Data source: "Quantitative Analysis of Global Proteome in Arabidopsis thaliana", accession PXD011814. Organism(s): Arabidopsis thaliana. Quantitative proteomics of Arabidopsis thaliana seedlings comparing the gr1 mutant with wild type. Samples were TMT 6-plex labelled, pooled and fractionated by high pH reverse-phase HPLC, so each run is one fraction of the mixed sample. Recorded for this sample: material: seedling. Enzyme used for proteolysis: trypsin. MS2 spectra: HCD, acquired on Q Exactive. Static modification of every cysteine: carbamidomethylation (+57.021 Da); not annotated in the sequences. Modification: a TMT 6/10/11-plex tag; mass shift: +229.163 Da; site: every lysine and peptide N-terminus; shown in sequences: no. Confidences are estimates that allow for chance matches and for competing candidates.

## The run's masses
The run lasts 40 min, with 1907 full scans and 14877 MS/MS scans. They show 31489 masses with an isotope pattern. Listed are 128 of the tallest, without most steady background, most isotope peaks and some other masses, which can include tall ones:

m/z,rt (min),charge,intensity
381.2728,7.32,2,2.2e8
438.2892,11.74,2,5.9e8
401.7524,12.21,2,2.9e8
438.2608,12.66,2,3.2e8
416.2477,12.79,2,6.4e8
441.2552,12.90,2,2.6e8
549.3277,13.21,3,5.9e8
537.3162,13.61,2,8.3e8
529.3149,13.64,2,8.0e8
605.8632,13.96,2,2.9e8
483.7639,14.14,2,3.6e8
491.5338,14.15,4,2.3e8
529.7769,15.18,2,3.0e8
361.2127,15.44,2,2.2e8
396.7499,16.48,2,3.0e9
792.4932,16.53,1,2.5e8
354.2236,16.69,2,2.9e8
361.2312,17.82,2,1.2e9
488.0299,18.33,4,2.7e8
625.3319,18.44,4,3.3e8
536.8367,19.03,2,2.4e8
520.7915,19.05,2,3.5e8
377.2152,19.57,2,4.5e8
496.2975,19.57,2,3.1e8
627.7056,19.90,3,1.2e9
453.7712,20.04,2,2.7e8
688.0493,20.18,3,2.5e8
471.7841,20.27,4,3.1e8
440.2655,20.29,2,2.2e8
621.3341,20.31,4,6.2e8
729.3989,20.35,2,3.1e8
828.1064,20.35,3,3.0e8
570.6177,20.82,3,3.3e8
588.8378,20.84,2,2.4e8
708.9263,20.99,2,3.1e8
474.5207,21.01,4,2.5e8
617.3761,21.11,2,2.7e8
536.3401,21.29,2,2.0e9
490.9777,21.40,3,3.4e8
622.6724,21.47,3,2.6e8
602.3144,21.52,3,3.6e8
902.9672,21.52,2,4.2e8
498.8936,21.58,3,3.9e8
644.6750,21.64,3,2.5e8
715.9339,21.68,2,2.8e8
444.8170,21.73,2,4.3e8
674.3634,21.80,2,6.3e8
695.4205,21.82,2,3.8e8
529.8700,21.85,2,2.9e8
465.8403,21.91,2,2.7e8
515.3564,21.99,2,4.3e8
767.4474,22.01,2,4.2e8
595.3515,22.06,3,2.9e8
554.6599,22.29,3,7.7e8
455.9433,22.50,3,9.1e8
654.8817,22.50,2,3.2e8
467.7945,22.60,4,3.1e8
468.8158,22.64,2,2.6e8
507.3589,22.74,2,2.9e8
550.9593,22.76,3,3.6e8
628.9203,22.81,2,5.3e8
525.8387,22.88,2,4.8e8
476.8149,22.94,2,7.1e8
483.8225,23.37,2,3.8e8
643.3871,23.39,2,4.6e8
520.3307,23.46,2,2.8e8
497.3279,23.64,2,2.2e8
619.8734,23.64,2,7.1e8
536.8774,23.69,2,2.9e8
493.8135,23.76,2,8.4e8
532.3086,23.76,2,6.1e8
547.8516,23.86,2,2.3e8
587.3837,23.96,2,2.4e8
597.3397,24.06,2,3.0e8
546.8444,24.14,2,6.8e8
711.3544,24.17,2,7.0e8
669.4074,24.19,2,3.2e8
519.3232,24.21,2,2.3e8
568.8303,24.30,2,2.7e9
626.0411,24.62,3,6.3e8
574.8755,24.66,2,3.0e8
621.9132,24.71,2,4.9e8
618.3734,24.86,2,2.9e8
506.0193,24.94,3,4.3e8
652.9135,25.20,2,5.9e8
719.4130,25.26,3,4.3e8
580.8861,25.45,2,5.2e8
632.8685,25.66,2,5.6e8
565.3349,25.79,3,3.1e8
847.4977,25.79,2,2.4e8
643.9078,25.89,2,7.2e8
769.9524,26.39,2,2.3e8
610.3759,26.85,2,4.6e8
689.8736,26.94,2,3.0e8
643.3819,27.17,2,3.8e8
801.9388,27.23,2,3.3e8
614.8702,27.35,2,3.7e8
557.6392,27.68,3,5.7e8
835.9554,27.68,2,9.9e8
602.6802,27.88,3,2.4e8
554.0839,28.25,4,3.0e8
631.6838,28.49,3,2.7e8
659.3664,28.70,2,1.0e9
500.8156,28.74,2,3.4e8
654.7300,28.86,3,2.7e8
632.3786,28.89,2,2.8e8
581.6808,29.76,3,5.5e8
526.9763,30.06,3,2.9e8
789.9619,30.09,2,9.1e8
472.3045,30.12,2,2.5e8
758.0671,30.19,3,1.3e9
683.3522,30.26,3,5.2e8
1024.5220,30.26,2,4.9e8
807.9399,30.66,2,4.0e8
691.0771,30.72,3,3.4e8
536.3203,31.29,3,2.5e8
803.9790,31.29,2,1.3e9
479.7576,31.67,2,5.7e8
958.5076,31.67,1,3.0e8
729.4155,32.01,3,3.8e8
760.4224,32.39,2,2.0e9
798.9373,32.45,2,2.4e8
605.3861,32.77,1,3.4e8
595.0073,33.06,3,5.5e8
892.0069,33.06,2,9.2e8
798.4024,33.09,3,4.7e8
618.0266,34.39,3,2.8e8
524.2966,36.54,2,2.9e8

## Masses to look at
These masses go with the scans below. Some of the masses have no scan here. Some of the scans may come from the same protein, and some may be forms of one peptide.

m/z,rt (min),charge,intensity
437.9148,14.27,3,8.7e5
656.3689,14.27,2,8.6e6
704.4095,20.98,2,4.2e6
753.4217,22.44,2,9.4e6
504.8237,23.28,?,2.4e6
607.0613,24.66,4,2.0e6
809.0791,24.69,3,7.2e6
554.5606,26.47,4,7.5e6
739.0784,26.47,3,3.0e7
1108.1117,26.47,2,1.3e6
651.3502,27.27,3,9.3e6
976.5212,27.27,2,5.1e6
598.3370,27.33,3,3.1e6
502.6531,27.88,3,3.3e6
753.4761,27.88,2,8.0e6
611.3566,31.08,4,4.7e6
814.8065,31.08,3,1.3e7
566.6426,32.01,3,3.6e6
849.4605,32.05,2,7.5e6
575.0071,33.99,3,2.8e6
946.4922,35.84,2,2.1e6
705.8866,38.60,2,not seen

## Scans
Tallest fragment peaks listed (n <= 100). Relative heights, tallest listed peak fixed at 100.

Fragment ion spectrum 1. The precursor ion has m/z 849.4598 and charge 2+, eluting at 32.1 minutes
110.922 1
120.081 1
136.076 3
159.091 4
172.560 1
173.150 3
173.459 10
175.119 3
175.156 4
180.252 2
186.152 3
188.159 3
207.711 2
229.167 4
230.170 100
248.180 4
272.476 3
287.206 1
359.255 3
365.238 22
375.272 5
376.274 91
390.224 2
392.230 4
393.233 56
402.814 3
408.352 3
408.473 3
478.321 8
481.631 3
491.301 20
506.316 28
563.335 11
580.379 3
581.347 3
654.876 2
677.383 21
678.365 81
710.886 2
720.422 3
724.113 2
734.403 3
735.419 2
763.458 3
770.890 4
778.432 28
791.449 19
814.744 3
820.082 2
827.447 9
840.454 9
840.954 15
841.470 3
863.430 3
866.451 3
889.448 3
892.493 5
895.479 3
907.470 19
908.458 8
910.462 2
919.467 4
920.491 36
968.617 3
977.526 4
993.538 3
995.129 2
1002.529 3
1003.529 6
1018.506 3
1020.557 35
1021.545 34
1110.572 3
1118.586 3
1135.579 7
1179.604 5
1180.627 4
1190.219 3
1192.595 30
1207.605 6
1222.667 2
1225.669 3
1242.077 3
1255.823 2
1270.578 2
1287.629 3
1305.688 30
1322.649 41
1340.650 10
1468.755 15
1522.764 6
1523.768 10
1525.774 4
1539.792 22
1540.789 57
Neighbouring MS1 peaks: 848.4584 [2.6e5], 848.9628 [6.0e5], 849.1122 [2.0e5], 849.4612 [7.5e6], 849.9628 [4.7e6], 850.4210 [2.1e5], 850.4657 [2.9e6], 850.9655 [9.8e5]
Hits:
#1 YLGDLETWDK, probability 0.99
From: Threonine--tRNA ligase, mitochondrial 1 (THRRS, O04630)
Fragment matches: 136.076: Imm-Y, 159.091: Imm-W, 230.170: intact tag, 365.238: a1, 376.274: y1, 393.233: b1, 478.321: a2, 491.301: y2, 506.316: b2, 563.335: b3, 677.383: y3, 678.365: b4, 763.458: a5, 778.432: y4, 791.449: b5, 840.454: precursor-H2O^2, 840.954: precursor-NH3^2, 892.493: a6, 907.470: y5, 920.491: b6, 993.538: a7, 1003.529: b7-H2O, 1020.557: y6, 1021.545: b7, 1135.579: y7, 1192.595: y8, 1207.605: b8, 1305.688: y9, 1322.649: b9

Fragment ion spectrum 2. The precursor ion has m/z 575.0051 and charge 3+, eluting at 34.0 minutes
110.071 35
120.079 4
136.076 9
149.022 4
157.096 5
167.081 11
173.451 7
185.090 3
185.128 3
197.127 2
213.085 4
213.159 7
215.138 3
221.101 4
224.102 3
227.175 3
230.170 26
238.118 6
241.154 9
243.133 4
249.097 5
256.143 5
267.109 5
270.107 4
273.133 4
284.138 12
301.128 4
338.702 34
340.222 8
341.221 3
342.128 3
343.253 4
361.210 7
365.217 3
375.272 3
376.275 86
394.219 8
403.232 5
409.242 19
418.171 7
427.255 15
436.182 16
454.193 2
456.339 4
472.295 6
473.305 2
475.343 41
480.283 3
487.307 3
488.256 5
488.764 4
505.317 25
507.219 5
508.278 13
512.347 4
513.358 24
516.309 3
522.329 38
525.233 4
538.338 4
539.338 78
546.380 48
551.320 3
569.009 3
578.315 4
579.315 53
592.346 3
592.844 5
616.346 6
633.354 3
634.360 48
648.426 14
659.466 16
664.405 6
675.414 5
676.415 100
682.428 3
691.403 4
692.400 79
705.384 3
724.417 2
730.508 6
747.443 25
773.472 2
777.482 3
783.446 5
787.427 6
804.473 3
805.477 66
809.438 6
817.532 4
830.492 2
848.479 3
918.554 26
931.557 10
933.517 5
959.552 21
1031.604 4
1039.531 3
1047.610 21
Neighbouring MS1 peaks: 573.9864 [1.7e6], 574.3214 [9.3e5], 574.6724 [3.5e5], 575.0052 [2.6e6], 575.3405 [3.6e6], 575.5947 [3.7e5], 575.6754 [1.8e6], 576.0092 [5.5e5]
Hits:
#1 MFAILLEHYK, probability 0.99
From: Threonine--tRNA ligase, mitochondrial 1 (THRRS, O04630) (or a close relative)
Fragment matches: 110.071: Imm-H, 120.079: Imm-F, 136.076: Imm-Y, 185.128: int(AI), 215.138: int(LE-CO), 227.175: int(IL), 230.170: intact tag, 243.133: int(LE), 249.097: int(EH-H2O), 267.109: int(EH), 273.133: int(HY-CO), 301.128: int(HY), 338.702: y3^2, 361.210: b1, 376.275: y1, 394.219: y4-H2O^2, 480.283: a2, 508.278: b2, 516.309: y6^2, 539.338: y2, 551.320: a3, 579.315: b3, 592.844: b8^2, 664.405: a4, 692.400: b4, 777.482: a5, 787.427: y4-H2O, 805.477: b5, 1031.604: y6, 1047.610: b7

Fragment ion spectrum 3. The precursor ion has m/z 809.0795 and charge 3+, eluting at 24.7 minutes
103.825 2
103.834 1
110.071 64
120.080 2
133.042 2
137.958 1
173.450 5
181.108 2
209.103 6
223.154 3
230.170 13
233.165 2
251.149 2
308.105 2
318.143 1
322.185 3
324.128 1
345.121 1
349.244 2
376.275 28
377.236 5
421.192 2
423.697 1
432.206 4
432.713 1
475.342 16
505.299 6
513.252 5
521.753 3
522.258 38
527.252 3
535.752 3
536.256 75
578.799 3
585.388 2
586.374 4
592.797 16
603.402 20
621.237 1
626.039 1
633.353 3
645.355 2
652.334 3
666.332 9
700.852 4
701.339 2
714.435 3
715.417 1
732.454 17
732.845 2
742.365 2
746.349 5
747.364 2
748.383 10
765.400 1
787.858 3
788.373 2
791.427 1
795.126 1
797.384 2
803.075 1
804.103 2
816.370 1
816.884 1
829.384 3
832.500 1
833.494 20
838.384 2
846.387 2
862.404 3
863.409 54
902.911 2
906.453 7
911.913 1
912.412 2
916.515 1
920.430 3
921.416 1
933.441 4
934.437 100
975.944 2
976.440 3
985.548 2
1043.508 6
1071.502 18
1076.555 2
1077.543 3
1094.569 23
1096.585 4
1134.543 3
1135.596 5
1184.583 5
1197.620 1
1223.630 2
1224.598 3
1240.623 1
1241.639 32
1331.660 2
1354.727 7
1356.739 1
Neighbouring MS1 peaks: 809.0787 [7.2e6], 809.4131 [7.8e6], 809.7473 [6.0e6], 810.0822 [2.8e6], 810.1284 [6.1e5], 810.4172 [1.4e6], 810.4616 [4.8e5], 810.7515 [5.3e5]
Hits:
#1 FQQDDAHIFCTTEQVK, probability 0.99
From: Threonine--tRNA ligase, mitochondrial 1 (THRRS, O04630)
Fragment matches: 110.071: Imm-H, 120.080: Imm-F, 133.042: Imm-C(cam), 181.108: int(AH-CO), 209.103: int(AH), 223.154: int(HI-CO), 230.170: intact tag, 251.149: int(HI), 308.105: int(FC), 322.185: int(AHI), 324.128: int(DAH), 349.244: a1, 376.275: y1, 377.236: b1, 421.192: int(IFC), 475.342: y2, 505.299: b2, 527.252: b7-H2O^2, 536.256: b7^2, 585.388: y3-H2O, 586.374: y3-NH3, 592.797: b8^2, 603.402: y3, 633.353: b3, 666.332: b9^2, 714.435: y4-H2O, 715.417: y4-NH3, 732.454: y4, 746.349: b10^2, 748.383: b4, 787.858: b11-H2O^2, 803.075: precursor-H2O^3, 833.494: y5, 838.384: b12-H2O^2, 846.387: b5-NH3, 863.409: b5, 902.911: b13-H2O^2, 906.453: a6, 911.913: b13^2, 912.412: b13^2+i, 916.515: y6-H2O, 934.437: b6, 975.944: b14^2, 976.440: b14^2+i, 1043.508: a7, 1071.502: b7, 1076.555: y7-H2O, 1077.543: y7-NH3, 1094.569: y7, 1184.583: b8, 1223.630: y8-H2O, 1224.598: y8-NH3, 1241.639: y8, 1331.660: b9, 1354.727: y9

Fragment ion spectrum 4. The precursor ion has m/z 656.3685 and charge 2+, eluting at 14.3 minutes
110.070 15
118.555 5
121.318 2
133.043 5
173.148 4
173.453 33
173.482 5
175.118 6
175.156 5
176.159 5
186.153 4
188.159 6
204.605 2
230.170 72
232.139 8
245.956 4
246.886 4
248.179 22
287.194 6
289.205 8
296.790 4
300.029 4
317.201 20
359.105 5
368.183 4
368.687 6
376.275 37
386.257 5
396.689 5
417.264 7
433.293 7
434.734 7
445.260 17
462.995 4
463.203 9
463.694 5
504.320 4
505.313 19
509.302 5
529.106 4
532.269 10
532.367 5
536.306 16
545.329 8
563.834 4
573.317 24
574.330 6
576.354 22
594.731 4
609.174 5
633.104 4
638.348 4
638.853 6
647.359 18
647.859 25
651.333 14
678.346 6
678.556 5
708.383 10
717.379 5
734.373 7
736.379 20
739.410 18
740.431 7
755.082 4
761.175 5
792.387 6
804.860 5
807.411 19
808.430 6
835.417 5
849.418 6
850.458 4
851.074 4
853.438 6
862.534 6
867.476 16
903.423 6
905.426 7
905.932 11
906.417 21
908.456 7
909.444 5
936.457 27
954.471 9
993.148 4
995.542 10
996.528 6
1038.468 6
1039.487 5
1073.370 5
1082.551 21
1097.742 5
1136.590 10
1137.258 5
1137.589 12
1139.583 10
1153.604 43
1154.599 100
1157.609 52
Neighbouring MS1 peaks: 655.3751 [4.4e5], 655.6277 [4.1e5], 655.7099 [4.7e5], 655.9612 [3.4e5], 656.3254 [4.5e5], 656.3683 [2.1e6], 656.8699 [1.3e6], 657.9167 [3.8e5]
Hits:
#1 SQQYAEK, probability 0.99
From: Threonine--tRNA ligase, mitochondrial 1 (THRRS, O04630)
Fragment matches: 230.170: intact tag, 289.205: a1, 317.201: b1, 376.275: y1, 417.264: a2, 445.260: b2, 505.313: y2, 545.329: a3, 573.317: b3, 576.354: y3, 647.359: precursor-H2O^2, 647.859: precursor-NH3^2, 708.383: a4, 736.379: b4, 739.410: y4, 807.411: b5, 867.476: y5, 936.457: b6, 995.542: y6

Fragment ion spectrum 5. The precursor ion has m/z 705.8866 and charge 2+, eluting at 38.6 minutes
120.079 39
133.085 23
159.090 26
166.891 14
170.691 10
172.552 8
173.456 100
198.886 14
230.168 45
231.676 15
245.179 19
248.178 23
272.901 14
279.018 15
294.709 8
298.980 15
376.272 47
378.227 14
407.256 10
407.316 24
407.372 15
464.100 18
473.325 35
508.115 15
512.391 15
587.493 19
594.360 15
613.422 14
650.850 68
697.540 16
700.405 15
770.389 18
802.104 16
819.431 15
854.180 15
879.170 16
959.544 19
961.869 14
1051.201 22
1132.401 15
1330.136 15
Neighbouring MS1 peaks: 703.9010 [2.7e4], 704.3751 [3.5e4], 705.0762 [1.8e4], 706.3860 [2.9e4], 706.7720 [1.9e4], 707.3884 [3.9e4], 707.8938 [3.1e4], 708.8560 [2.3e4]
Hits: no confident match

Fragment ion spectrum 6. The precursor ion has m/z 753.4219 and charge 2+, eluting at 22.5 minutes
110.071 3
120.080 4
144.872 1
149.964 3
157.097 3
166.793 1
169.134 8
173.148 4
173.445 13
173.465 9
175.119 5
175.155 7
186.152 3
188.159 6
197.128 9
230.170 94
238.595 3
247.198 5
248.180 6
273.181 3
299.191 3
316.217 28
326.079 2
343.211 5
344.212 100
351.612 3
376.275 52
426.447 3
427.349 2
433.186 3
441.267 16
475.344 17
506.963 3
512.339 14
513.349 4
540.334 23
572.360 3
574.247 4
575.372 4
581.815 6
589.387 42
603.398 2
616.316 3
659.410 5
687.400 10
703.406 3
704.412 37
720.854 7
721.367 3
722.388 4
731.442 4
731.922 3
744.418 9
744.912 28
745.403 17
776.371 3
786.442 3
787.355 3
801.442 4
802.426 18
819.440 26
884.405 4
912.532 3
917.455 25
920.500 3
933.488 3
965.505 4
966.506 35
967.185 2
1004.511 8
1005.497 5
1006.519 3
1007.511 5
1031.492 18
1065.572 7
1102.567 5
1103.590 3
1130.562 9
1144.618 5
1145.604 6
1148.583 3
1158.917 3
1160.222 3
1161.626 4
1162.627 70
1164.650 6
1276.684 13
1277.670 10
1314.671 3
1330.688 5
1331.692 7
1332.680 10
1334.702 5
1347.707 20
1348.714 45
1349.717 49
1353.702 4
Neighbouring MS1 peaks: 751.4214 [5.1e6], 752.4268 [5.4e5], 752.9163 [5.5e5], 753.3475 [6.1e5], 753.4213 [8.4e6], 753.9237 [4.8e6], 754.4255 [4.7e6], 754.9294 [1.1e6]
Hits:
#1 NPVFDDNVK, probability 0.99
From: C2 domain-containing protein (Q9FJ58)
Fragment matches: 120.080: Imm-F, 169.134: int(PV-CO), 197.128: int(PV), 230.170: intact tag, 316.217: a1, 344.212: b1, 376.275: y1, 441.267: b2, 475.344: y2, 512.339: a3, 540.334: b3, 572.360: y3-NH3, 574.247: int(PVFDD), 581.815: y8^2, 589.387: y3, 659.410: a4, 687.400: b4, 704.412: y4, 744.418: precursor-H2O^2, 744.912: precursor-NH3^2, 802.426: b5, 819.440: y5, 917.455: b6, 966.506: y6, 1031.492: b7, 1065.572: y7, 1102.567: a8, 1130.562: b8, 1144.618: y8-H2O, 1145.604: y8-NH3, 1162.627: y8

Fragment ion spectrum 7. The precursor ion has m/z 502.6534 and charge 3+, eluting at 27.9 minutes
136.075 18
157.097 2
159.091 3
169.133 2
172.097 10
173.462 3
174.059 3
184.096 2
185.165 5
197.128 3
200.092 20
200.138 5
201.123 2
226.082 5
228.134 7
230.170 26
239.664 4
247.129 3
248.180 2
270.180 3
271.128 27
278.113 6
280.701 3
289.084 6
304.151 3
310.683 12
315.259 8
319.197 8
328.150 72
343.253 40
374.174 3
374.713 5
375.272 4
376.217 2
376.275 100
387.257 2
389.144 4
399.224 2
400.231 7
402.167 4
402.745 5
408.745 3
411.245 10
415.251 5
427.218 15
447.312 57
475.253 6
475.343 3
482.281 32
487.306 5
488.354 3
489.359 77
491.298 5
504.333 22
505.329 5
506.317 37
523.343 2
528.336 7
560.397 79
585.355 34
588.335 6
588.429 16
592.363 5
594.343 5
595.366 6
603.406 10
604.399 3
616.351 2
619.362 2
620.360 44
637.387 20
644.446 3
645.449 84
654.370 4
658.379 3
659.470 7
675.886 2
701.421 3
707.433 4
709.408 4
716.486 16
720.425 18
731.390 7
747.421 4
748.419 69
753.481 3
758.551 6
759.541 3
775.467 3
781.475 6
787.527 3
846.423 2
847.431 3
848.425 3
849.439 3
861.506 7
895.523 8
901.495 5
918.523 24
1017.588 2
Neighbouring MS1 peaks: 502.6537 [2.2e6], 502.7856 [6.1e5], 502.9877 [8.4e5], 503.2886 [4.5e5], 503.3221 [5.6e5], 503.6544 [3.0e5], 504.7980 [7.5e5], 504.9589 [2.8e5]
Hits:
#1 IYNQLGVIK, probability 0.99
From: Eukaryotic translation initiation factor 3 subunit B (TIF3B1, Q9C5Z1)
Fragment matches: 136.075: Imm-Y, 157.097: int(GV), 230.170: intact tag, 270.180: int(LGV), 278.113: int(YN), 315.259: a1, 343.253: b1, 376.275: y1, 489.359: y2, 506.317: b2, 588.429: y3, 592.363: a3, 620.360: b3, 645.449: y4, 720.425: a4, 731.390: b4-NH3, 748.419: b4, 861.506: b5, 901.495: b6-NH3, 918.523: b6, 1017.588: b7

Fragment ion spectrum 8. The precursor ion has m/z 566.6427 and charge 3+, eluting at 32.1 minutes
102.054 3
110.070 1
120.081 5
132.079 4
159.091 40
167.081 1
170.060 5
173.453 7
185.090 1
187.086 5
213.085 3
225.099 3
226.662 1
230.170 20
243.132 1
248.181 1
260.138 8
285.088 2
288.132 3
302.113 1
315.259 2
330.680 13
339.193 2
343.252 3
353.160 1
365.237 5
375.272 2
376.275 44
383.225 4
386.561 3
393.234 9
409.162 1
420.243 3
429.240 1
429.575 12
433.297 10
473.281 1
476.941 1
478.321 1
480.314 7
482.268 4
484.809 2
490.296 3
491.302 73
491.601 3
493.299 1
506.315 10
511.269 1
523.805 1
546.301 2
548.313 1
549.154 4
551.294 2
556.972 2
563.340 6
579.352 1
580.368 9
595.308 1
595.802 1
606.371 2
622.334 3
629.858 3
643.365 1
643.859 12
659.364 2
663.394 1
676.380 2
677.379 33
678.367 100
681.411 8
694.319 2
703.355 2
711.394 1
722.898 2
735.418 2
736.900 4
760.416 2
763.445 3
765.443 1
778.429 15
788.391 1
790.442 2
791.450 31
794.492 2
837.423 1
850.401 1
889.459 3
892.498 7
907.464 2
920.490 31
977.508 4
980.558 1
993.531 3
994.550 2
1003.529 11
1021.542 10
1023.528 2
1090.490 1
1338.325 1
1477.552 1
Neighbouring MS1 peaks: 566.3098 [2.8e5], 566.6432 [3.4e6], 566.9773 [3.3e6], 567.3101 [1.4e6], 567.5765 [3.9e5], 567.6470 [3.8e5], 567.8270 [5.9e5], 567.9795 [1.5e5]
Same neutral mass as scan 1, at another charge and at about the same time. The peaks in common include that scan's b5, b6, b7, y1, y2, y3, y4 and y5.
Hits:
#1 YLGDLETWDK, probability 0.99
From: Threonine--tRNA ligase, mitochondrial 1 (THRRS, O04630)
Fragment matches: 102.054: Imm-E, 159.091: Imm-W, 230.170: intact tag, 243.132: int(LE), 260.138: int(TW-CO), 288.132: int(TW), 302.113: int(WD), 330.680: y3-NH3^2, 339.193: y3^2, 365.237: a1, 376.275: y1, 393.234: b1, 478.321: a2, 491.302: y2, 506.315: b2, 563.340: b3, 659.364: y3-H2O, 677.379: y3, 678.367: b4, 760.416: y4-H2O, 778.429: y4, 791.450: b5, 889.459: y5-H2O, 892.498: a6, 907.464: y5, 920.490: b6, 1003.529: b7-H2O, 1021.542: b7

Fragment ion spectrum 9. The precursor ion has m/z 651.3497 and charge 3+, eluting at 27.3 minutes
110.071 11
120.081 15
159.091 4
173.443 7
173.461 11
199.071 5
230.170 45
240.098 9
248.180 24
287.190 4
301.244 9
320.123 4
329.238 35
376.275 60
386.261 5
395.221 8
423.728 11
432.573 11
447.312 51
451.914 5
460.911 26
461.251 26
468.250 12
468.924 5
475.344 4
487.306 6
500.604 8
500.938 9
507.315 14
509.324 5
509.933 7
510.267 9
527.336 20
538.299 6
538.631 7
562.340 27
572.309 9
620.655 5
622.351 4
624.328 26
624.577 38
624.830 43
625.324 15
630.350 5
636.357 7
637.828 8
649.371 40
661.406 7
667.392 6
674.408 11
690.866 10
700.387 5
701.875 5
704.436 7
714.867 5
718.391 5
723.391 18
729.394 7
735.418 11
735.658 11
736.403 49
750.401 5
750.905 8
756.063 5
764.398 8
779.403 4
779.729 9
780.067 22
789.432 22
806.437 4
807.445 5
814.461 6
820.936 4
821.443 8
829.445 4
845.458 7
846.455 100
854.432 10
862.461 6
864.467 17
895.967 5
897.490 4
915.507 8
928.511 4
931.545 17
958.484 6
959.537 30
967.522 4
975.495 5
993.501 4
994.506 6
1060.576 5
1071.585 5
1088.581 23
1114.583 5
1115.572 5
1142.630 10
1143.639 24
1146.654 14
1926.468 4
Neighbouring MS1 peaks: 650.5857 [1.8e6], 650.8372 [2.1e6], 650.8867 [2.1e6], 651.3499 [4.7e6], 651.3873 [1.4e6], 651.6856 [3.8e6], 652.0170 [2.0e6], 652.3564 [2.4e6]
Hits:
#1 VPTFDGLEQSSDAK, probability 0.99
From: Phosphoserine aminotransferase 2, chloroplastic (PSAT2, Q9SHP0)
Fragment matches: 120.081: Imm-F, 230.170: intact tag, 301.244: a1, 320.123: int(FDG), 329.238: b1, 376.275: y1, 423.728: y6-H2O^2, 447.312: y2, 509.324: b3-H2O, 527.336: b3, 562.340: y3, 649.371: y4, 674.408: b4, 718.391: y5-H2O, 736.403: y5, 789.432: b5, 846.455: b6, 864.467: y6, 931.545: a7, 959.537: b7, 975.495: y7-H2O, 993.501: y7, 1088.581: b8
Probable co-eluting peptide: GVTFGSFK, 2+, precursor 650.89. Ions: 386.261: b2, 487.306: b3, 667.392: y4, 814.461: y5, 915.507: y6

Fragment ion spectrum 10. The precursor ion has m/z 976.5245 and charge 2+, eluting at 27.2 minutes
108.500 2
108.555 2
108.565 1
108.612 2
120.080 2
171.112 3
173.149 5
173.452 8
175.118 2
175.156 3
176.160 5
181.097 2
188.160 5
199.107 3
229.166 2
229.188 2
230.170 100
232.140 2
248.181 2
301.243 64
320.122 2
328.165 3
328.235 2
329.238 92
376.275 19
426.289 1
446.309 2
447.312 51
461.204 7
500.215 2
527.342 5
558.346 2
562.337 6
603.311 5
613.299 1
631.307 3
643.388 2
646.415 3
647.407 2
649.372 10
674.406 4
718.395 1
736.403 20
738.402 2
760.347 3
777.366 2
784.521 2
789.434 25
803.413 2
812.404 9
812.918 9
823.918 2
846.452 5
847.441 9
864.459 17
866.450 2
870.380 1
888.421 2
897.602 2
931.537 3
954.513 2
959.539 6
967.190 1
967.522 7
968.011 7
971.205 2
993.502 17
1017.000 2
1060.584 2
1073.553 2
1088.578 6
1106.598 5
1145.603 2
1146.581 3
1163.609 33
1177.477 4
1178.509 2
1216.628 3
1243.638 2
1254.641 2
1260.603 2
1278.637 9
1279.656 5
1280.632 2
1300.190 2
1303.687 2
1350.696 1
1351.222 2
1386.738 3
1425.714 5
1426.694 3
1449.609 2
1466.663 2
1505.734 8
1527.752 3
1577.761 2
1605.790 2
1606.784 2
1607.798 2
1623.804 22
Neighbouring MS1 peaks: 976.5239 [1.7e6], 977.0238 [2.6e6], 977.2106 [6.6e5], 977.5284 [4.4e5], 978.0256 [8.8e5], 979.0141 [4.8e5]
The same neutral mass as scan 9, at another charge and at about the same time. Recurring here: scan 9's b8, y1, y2, y3, y4, y5, y6 and y7.
Hits:
#1 VPTFDGLEQSSDAK, probability 0.99
From: Phosphoserine aminotransferase 2, chloroplastic (PSAT2, Q9SHP0)
Fragment matches: 120.080: Imm-F, 171.112: int(GL), 181.097: int(PT-H2O), 199.107: int(PT), 230.170: intact tag, 301.243: a1, 320.122: int(FDG), 329.238: b1, 376.275: y1, 426.289: b2, 447.312: y2, 461.204: int(PTFD), 527.342: b3, 562.337: y3, 631.307: y10-NH3^2, 646.415: a4, 649.372: y4, 674.406: b4, 718.395: y5-H2O, 736.403: y5, 789.434: b5, 812.404: y13^2, 846.452: b6, 847.441: y6-NH3, 864.459: y6, 931.537: a7, 959.539: b7, 967.522: precursor-H2O^2, 968.011: precursor-NH3^2, 993.502: y7, 1060.584: a8, 1088.578: b8, 1106.598: y8, 1145.603: y9-H2O, 1146.581: y9-NH3, 1163.609: y9, 1216.628: b9, 1278.637: y10, 1425.714: y11, 1505.734: b12, 1605.790: y13-H2O, 1606.784: y13-NH3, 1607.798: y13-NH3+i, 1623.804: y13

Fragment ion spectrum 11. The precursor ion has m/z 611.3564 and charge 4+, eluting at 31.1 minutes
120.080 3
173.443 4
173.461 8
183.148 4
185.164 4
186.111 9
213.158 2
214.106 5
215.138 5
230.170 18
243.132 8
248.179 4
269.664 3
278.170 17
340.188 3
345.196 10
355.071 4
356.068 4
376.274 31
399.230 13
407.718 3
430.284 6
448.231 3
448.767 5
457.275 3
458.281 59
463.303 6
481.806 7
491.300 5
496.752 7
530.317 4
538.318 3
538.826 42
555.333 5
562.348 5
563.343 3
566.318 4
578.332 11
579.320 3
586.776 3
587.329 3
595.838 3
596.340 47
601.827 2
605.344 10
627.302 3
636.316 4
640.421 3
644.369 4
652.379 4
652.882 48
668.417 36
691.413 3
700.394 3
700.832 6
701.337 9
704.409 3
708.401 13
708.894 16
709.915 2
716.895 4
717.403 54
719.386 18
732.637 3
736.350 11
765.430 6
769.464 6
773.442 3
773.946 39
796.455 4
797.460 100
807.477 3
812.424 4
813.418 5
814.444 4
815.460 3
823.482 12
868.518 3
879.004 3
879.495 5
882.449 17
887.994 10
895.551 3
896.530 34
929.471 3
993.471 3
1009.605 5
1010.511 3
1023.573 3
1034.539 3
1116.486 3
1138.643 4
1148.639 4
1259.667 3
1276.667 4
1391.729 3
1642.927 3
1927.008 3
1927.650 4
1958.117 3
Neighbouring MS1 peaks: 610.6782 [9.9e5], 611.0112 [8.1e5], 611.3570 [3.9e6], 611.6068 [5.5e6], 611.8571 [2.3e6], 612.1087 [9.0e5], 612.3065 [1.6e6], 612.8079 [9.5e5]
Hits:
#1 DIPIEVLELDNKNDK, probability 0.99
From: Eukaryotic translation initiation factor 3 subunit B (TIF3B1, Q9C5Z1)
Fragment matches: 185.164: int(VL-CO), 213.158: int(VL), 215.138: int(IE-CO), 230.170: intact tag, 243.132: int(IE), 340.188: int(PIE), 345.196: b1, 376.274: y1, 430.284: a2, 458.281: b2, 481.806: y4^2, 491.300: y2, 530.317: y5-NH3^2, 538.826: y5^2, 555.333: b3, 587.329: y3-H2O, 596.340: y6^2, 605.344: y3, 640.421: a4, 644.369: y7-NH3^2, 652.882: y7^2, 668.417: b4, 708.401: y8-H2O^2, 708.894: y8-NH3^2, 717.403: y8^2, 765.430: y9-NH3^2, 769.464: a5, 773.946: y9^2, 797.460: b5, 823.482: y10^2, 879.004: y11-H2O^2, 879.495: y11-NH3^2, 887.994: y11^2, 896.530: b6, 1009.605: b7, 1138.643: b8

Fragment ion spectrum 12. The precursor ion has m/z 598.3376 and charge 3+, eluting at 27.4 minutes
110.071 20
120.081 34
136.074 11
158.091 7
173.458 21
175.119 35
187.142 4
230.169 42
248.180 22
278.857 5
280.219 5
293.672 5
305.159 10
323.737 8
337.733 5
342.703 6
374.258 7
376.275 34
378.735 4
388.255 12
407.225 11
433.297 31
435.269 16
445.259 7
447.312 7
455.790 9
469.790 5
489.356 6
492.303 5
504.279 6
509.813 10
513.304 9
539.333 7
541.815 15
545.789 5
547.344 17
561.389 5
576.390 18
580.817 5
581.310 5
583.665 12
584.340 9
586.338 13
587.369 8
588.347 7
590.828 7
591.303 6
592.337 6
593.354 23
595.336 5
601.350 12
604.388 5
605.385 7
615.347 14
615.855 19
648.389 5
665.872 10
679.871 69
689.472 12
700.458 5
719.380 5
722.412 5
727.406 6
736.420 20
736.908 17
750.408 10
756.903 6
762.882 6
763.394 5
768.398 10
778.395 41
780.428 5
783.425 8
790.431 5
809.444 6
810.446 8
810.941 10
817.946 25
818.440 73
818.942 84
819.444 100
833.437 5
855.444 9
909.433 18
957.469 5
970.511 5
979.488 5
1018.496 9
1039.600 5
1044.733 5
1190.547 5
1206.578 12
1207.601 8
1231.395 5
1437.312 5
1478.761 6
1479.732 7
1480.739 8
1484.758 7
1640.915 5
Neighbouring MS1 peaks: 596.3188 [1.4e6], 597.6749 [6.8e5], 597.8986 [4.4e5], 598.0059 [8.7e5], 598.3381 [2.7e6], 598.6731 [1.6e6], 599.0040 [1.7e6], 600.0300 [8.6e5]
Hits:
#1 KSTYSGFELFR, probability 0.99
From: Eukaryotic translation initiation factor 3 subunit B (TIF3B1, Q9C5Z1)
Fragment matches: 120.081: Imm-F, 136.074: Imm-Y, 158.091: y1-NH3, 175.119: y1, 230.169: intact tag, 305.159: y2-NH3, 337.733: b2^2, 388.255: b3^2, 435.269: y3, 469.790: b4^2, 513.304: b5^2, 541.815: b6^2, 592.337: precursor-H2O^3, 615.347: b7^2, 679.871: b8^2, 727.406: b9-H2O^2, 736.420: b9^2, 768.398: y6, 855.444: y7, 1018.496: y8, 1206.578: y10

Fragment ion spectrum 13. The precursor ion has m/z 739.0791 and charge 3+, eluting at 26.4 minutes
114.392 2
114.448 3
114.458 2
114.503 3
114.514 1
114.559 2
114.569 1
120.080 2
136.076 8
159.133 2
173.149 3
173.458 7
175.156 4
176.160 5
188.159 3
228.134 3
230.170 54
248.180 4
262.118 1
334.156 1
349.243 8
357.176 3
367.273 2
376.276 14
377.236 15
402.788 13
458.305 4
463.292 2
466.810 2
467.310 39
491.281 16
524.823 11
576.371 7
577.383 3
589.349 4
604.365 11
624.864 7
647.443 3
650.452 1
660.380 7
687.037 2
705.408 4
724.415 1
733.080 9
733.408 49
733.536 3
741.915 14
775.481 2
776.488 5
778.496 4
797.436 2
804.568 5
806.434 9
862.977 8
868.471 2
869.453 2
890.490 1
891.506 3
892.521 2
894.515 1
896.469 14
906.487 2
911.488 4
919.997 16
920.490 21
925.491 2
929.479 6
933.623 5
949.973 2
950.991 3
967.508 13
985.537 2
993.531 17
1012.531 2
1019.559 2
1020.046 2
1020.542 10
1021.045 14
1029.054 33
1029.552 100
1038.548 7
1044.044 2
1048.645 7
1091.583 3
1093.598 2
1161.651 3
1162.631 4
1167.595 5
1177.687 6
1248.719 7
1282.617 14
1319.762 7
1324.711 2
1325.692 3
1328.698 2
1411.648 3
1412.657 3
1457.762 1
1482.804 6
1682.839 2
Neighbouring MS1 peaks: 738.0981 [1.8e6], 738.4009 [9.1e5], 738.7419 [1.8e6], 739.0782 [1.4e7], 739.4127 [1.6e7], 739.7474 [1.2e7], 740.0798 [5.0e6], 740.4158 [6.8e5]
Hits:
#1 FNLEYAAEDEAKK, probability 0.99
From: Threonine--tRNA ligase, mitochondrial 1 (THRRS, O04630)
Fragment matches: 120.080: Imm-F, 136.076: Imm-Y, 228.134: int(NL), 230.170: intact tag, 349.243: a1, 357.176: int(NLE), 367.273: y2^2, 376.276: y1, 377.236: b1, 402.788: y3^2, 458.305: y4-H2O^2, 463.292: a2, 467.310: y4^2, 491.281: b2, 524.823: y5^2, 576.371: a3, 589.349: y6^2, 604.365: b3, 624.864: y7^2, 660.380: y8^2, 705.408: a4, 733.080: precursor-H2O^3, 733.408: b4, 733.536: y2, 741.915: y9^2, 797.436: y10-H2O^2, 804.568: y3, 806.434: y10^2, 862.977: y11^2, 868.471: a5, 896.469: b5, 919.997: y12^2, 920.490: b12^2, 933.623: y4, 967.508: b6, 1020.542: b7-H2O, 1038.548: b7, 1048.645: y5, 1167.595: b8, 1177.687: y6, 1248.719: y7, 1282.617: b9, 1319.762: y8, 1411.648: b10, 1412.657: b10+i, 1482.804: y9

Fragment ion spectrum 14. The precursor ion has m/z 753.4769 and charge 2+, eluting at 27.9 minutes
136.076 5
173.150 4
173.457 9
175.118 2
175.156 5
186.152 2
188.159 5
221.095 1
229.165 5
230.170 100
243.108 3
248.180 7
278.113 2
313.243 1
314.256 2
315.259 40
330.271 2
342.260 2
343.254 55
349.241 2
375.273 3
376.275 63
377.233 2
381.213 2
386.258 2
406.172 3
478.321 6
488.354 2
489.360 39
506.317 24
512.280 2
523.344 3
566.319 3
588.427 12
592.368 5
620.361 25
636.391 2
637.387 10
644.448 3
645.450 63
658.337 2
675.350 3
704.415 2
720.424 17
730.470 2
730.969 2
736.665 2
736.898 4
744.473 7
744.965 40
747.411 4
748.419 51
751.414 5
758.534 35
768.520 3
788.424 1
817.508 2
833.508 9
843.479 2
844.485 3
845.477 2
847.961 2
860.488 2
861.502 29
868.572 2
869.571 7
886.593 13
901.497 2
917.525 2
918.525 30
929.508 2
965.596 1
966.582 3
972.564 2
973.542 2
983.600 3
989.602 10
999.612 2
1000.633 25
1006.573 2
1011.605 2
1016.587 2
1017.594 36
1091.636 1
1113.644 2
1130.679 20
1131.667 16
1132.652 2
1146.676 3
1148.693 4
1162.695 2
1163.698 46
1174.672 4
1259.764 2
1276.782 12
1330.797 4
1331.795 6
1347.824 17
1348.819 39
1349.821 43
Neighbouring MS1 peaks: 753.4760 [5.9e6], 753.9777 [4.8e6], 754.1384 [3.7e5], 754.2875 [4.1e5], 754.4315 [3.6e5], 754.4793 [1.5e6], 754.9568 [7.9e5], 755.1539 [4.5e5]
The same neutral mass as scan 7, at another charge and at about the same time. Recurring here: scan 7's b4, b5, b6, b7, y1, y2, y3 and y4.
Hits:
#1 IYNQLGVIK, probability 0.99
From: Eukaryotic translation initiation factor 3 subunit B (TIF3B1, Q9C5Z1)
Fragment matches: 136.076: Imm-Y, 230.170: intact tag, 243.108: int(NQ), 278.113: int(YN), 315.259: a1, 343.254: b1, 376.275: y1, 406.172: int(YNQ), 478.321: a2, 489.360: y2, 506.317: b2, 588.427: y3, 592.368: a3, 620.361: b3, 645.450: y4, 720.424: a4, 744.473: precursor-H2O^2, 744.965: precursor-NH3^2, 748.419: b4, 758.534: y5, 833.508: a5, 861.502: b5, 869.571: y6-NH3, 886.593: y6, 901.497: b6-NH3, 918.525: b6, 983.600: y7-NH3, 989.602: a7, 1000.633: y7, 1017.594: b7, 1113.644: b8-NH3, 1130.679: b8, 1146.676: y8-NH3, 1163.698: y8

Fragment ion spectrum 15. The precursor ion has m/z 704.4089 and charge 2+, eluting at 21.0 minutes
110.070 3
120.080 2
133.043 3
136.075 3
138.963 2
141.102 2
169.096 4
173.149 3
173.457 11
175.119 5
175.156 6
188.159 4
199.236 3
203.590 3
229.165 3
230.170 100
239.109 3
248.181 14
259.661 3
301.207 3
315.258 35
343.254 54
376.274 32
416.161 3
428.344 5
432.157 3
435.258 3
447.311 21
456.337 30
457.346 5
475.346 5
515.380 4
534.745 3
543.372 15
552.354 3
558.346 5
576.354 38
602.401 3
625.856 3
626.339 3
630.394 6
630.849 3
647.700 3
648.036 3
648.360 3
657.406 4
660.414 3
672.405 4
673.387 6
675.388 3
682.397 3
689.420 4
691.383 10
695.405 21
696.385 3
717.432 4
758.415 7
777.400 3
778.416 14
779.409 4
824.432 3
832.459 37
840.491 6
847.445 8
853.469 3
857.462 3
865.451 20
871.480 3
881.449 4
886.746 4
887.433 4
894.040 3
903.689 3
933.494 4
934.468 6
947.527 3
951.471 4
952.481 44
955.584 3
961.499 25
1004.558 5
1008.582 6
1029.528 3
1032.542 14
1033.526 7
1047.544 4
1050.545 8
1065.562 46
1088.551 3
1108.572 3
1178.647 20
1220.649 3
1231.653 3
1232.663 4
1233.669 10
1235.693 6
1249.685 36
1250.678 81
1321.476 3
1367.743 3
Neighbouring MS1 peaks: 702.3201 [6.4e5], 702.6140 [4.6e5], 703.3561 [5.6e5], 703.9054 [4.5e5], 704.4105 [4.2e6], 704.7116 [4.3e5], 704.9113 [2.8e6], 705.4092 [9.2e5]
Hits:
#1 LLSSSDEAK, probability 0.99
From: Putative ankyrin (At2g03430, Q9ZQ79)
Fragment matches: 230.170: intact tag, 315.258: a1, 343.254: b1, 376.274: y1, 428.344: a2, 447.311: y2, 456.337: b2, 515.380: a3, 543.372: b3, 558.346: y3-H2O, 576.354: y3, 630.394: b4, 691.383: y4, 695.405: precursor-H2O^2, 717.432: b5, 778.416: y5, 832.459: b6, 847.445: y6-H2O, 865.451: y6, 934.468: y7-H2O, 952.481: y7, 961.499: b7, 1032.542: b8, 1047.544: y8-H2O, 1065.562: y8

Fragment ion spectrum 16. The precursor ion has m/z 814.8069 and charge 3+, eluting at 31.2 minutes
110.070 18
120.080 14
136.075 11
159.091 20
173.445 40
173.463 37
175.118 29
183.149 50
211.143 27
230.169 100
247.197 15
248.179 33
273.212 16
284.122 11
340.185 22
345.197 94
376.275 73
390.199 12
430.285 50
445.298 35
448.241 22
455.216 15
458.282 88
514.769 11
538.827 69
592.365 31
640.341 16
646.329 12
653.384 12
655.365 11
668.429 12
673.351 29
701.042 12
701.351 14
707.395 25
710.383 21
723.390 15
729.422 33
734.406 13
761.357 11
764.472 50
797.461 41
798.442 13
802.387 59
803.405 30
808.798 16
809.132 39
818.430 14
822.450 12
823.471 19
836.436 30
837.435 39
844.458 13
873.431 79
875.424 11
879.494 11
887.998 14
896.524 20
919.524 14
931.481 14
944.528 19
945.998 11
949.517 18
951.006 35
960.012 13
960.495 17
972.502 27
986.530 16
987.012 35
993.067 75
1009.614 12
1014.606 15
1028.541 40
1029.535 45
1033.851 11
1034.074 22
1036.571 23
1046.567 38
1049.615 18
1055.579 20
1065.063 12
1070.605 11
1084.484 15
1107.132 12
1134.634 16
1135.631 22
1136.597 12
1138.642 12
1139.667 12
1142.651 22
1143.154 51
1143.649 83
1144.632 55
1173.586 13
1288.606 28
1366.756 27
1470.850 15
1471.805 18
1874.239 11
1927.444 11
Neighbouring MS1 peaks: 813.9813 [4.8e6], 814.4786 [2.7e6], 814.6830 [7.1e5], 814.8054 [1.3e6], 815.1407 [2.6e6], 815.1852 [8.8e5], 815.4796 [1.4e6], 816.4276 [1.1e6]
Same neutral mass as scan 11, at another charge and at about the same time. Recurring here: scan 11's b5, b6, b7, b8, y1, y5^2, y10^2 and y11^2.
Hits:
#1 DIPIEVLELDNKNDK, probability 0.99
From: Eukaryotic translation initiation factor 3 subunit B (TIF3B1, Q9C5Z1)
Fragment matches: 230.169: intact tag, 340.185: int(PIE), 345.197: b1, 376.275: y1, 430.285: a2, 458.282: b2, 538.827: y5^2, 668.429: b4, 797.461: b5, 808.798: precursor-H2O^3, 809.132: precursor-NH3^3, 823.471: y10^2, 879.494: y11-NH3^2, 887.998: y11^2, 896.524: b6, 919.524: b12^2, 944.528: y12^2, 993.067: y13^2, 1009.614: b7, 1034.074: b14^2, 1049.615: y14^2, 1138.642: b8, 1366.756: b10

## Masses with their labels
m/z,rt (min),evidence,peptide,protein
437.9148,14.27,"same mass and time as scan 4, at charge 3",SQQYAEK,THRRS
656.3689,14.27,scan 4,SQQYAEK,THRRS
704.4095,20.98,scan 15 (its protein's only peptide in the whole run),LLSSSDEAK,Putative ankyrin (Q9ZQ79) (rests on one peptide)
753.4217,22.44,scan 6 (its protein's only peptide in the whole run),NPVFDDNVK,C2 domain-containing protein (Q9FJ58) (rests on one peptide)
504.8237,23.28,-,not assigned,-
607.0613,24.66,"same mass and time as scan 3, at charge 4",FQQDDAHIFCTTEQVK,THRRS
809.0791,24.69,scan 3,FQQDDAHIFCTTEQVK,THRRS
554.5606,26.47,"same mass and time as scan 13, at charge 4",FNLEYAAEDEAKK,THRRS
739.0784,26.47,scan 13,FNLEYAAEDEAKK,THRRS
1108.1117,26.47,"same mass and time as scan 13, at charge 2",FNLEYAAEDEAKK,THRRS
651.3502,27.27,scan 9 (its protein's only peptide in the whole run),VPTFDGLEQSSDAK,PSAT2 (rests on one peptide)
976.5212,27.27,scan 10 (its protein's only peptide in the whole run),VPTFDGLEQSSDAK,PSAT2 (rests on one peptide)
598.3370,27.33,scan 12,KSTYSGFELFR,TIF3B1
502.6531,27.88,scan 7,IYNQLGVIK,TIF3B1
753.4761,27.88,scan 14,IYNQLGVIK,TIF3B1
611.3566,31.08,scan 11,DIPIEVLELDNKNDK,TIF3B1
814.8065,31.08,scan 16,DIPIEVLELDNKNDK,TIF3B1
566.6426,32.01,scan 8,YLGDLETWDK,THRRS
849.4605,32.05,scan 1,YLGDLETWDK,THRRS
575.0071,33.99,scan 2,MFAILLEHYK,THRRS (or a close relative)
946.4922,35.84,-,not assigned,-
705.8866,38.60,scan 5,not assigned,-

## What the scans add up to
- Scans 1, 2, 3, 4, 8 and 13: 5 peptides of Threonine--tRNA ligase, mitochondrial 1 (THRRS, O04630). These scans cover residues 452-467, 499-508, 565-577, 594-603 and 624-630 of its 709 residues. 1 of the peptides could also come from a close relative.
- Scans 7, 11, 12, 14 and 16: 3 peptides of Eukaryotic translation initiation factor 3 subunit B (TIF3B1, Q9C5Z1). These scans cover residues 81-89, 433-443 and 448-462 of its 712 residues.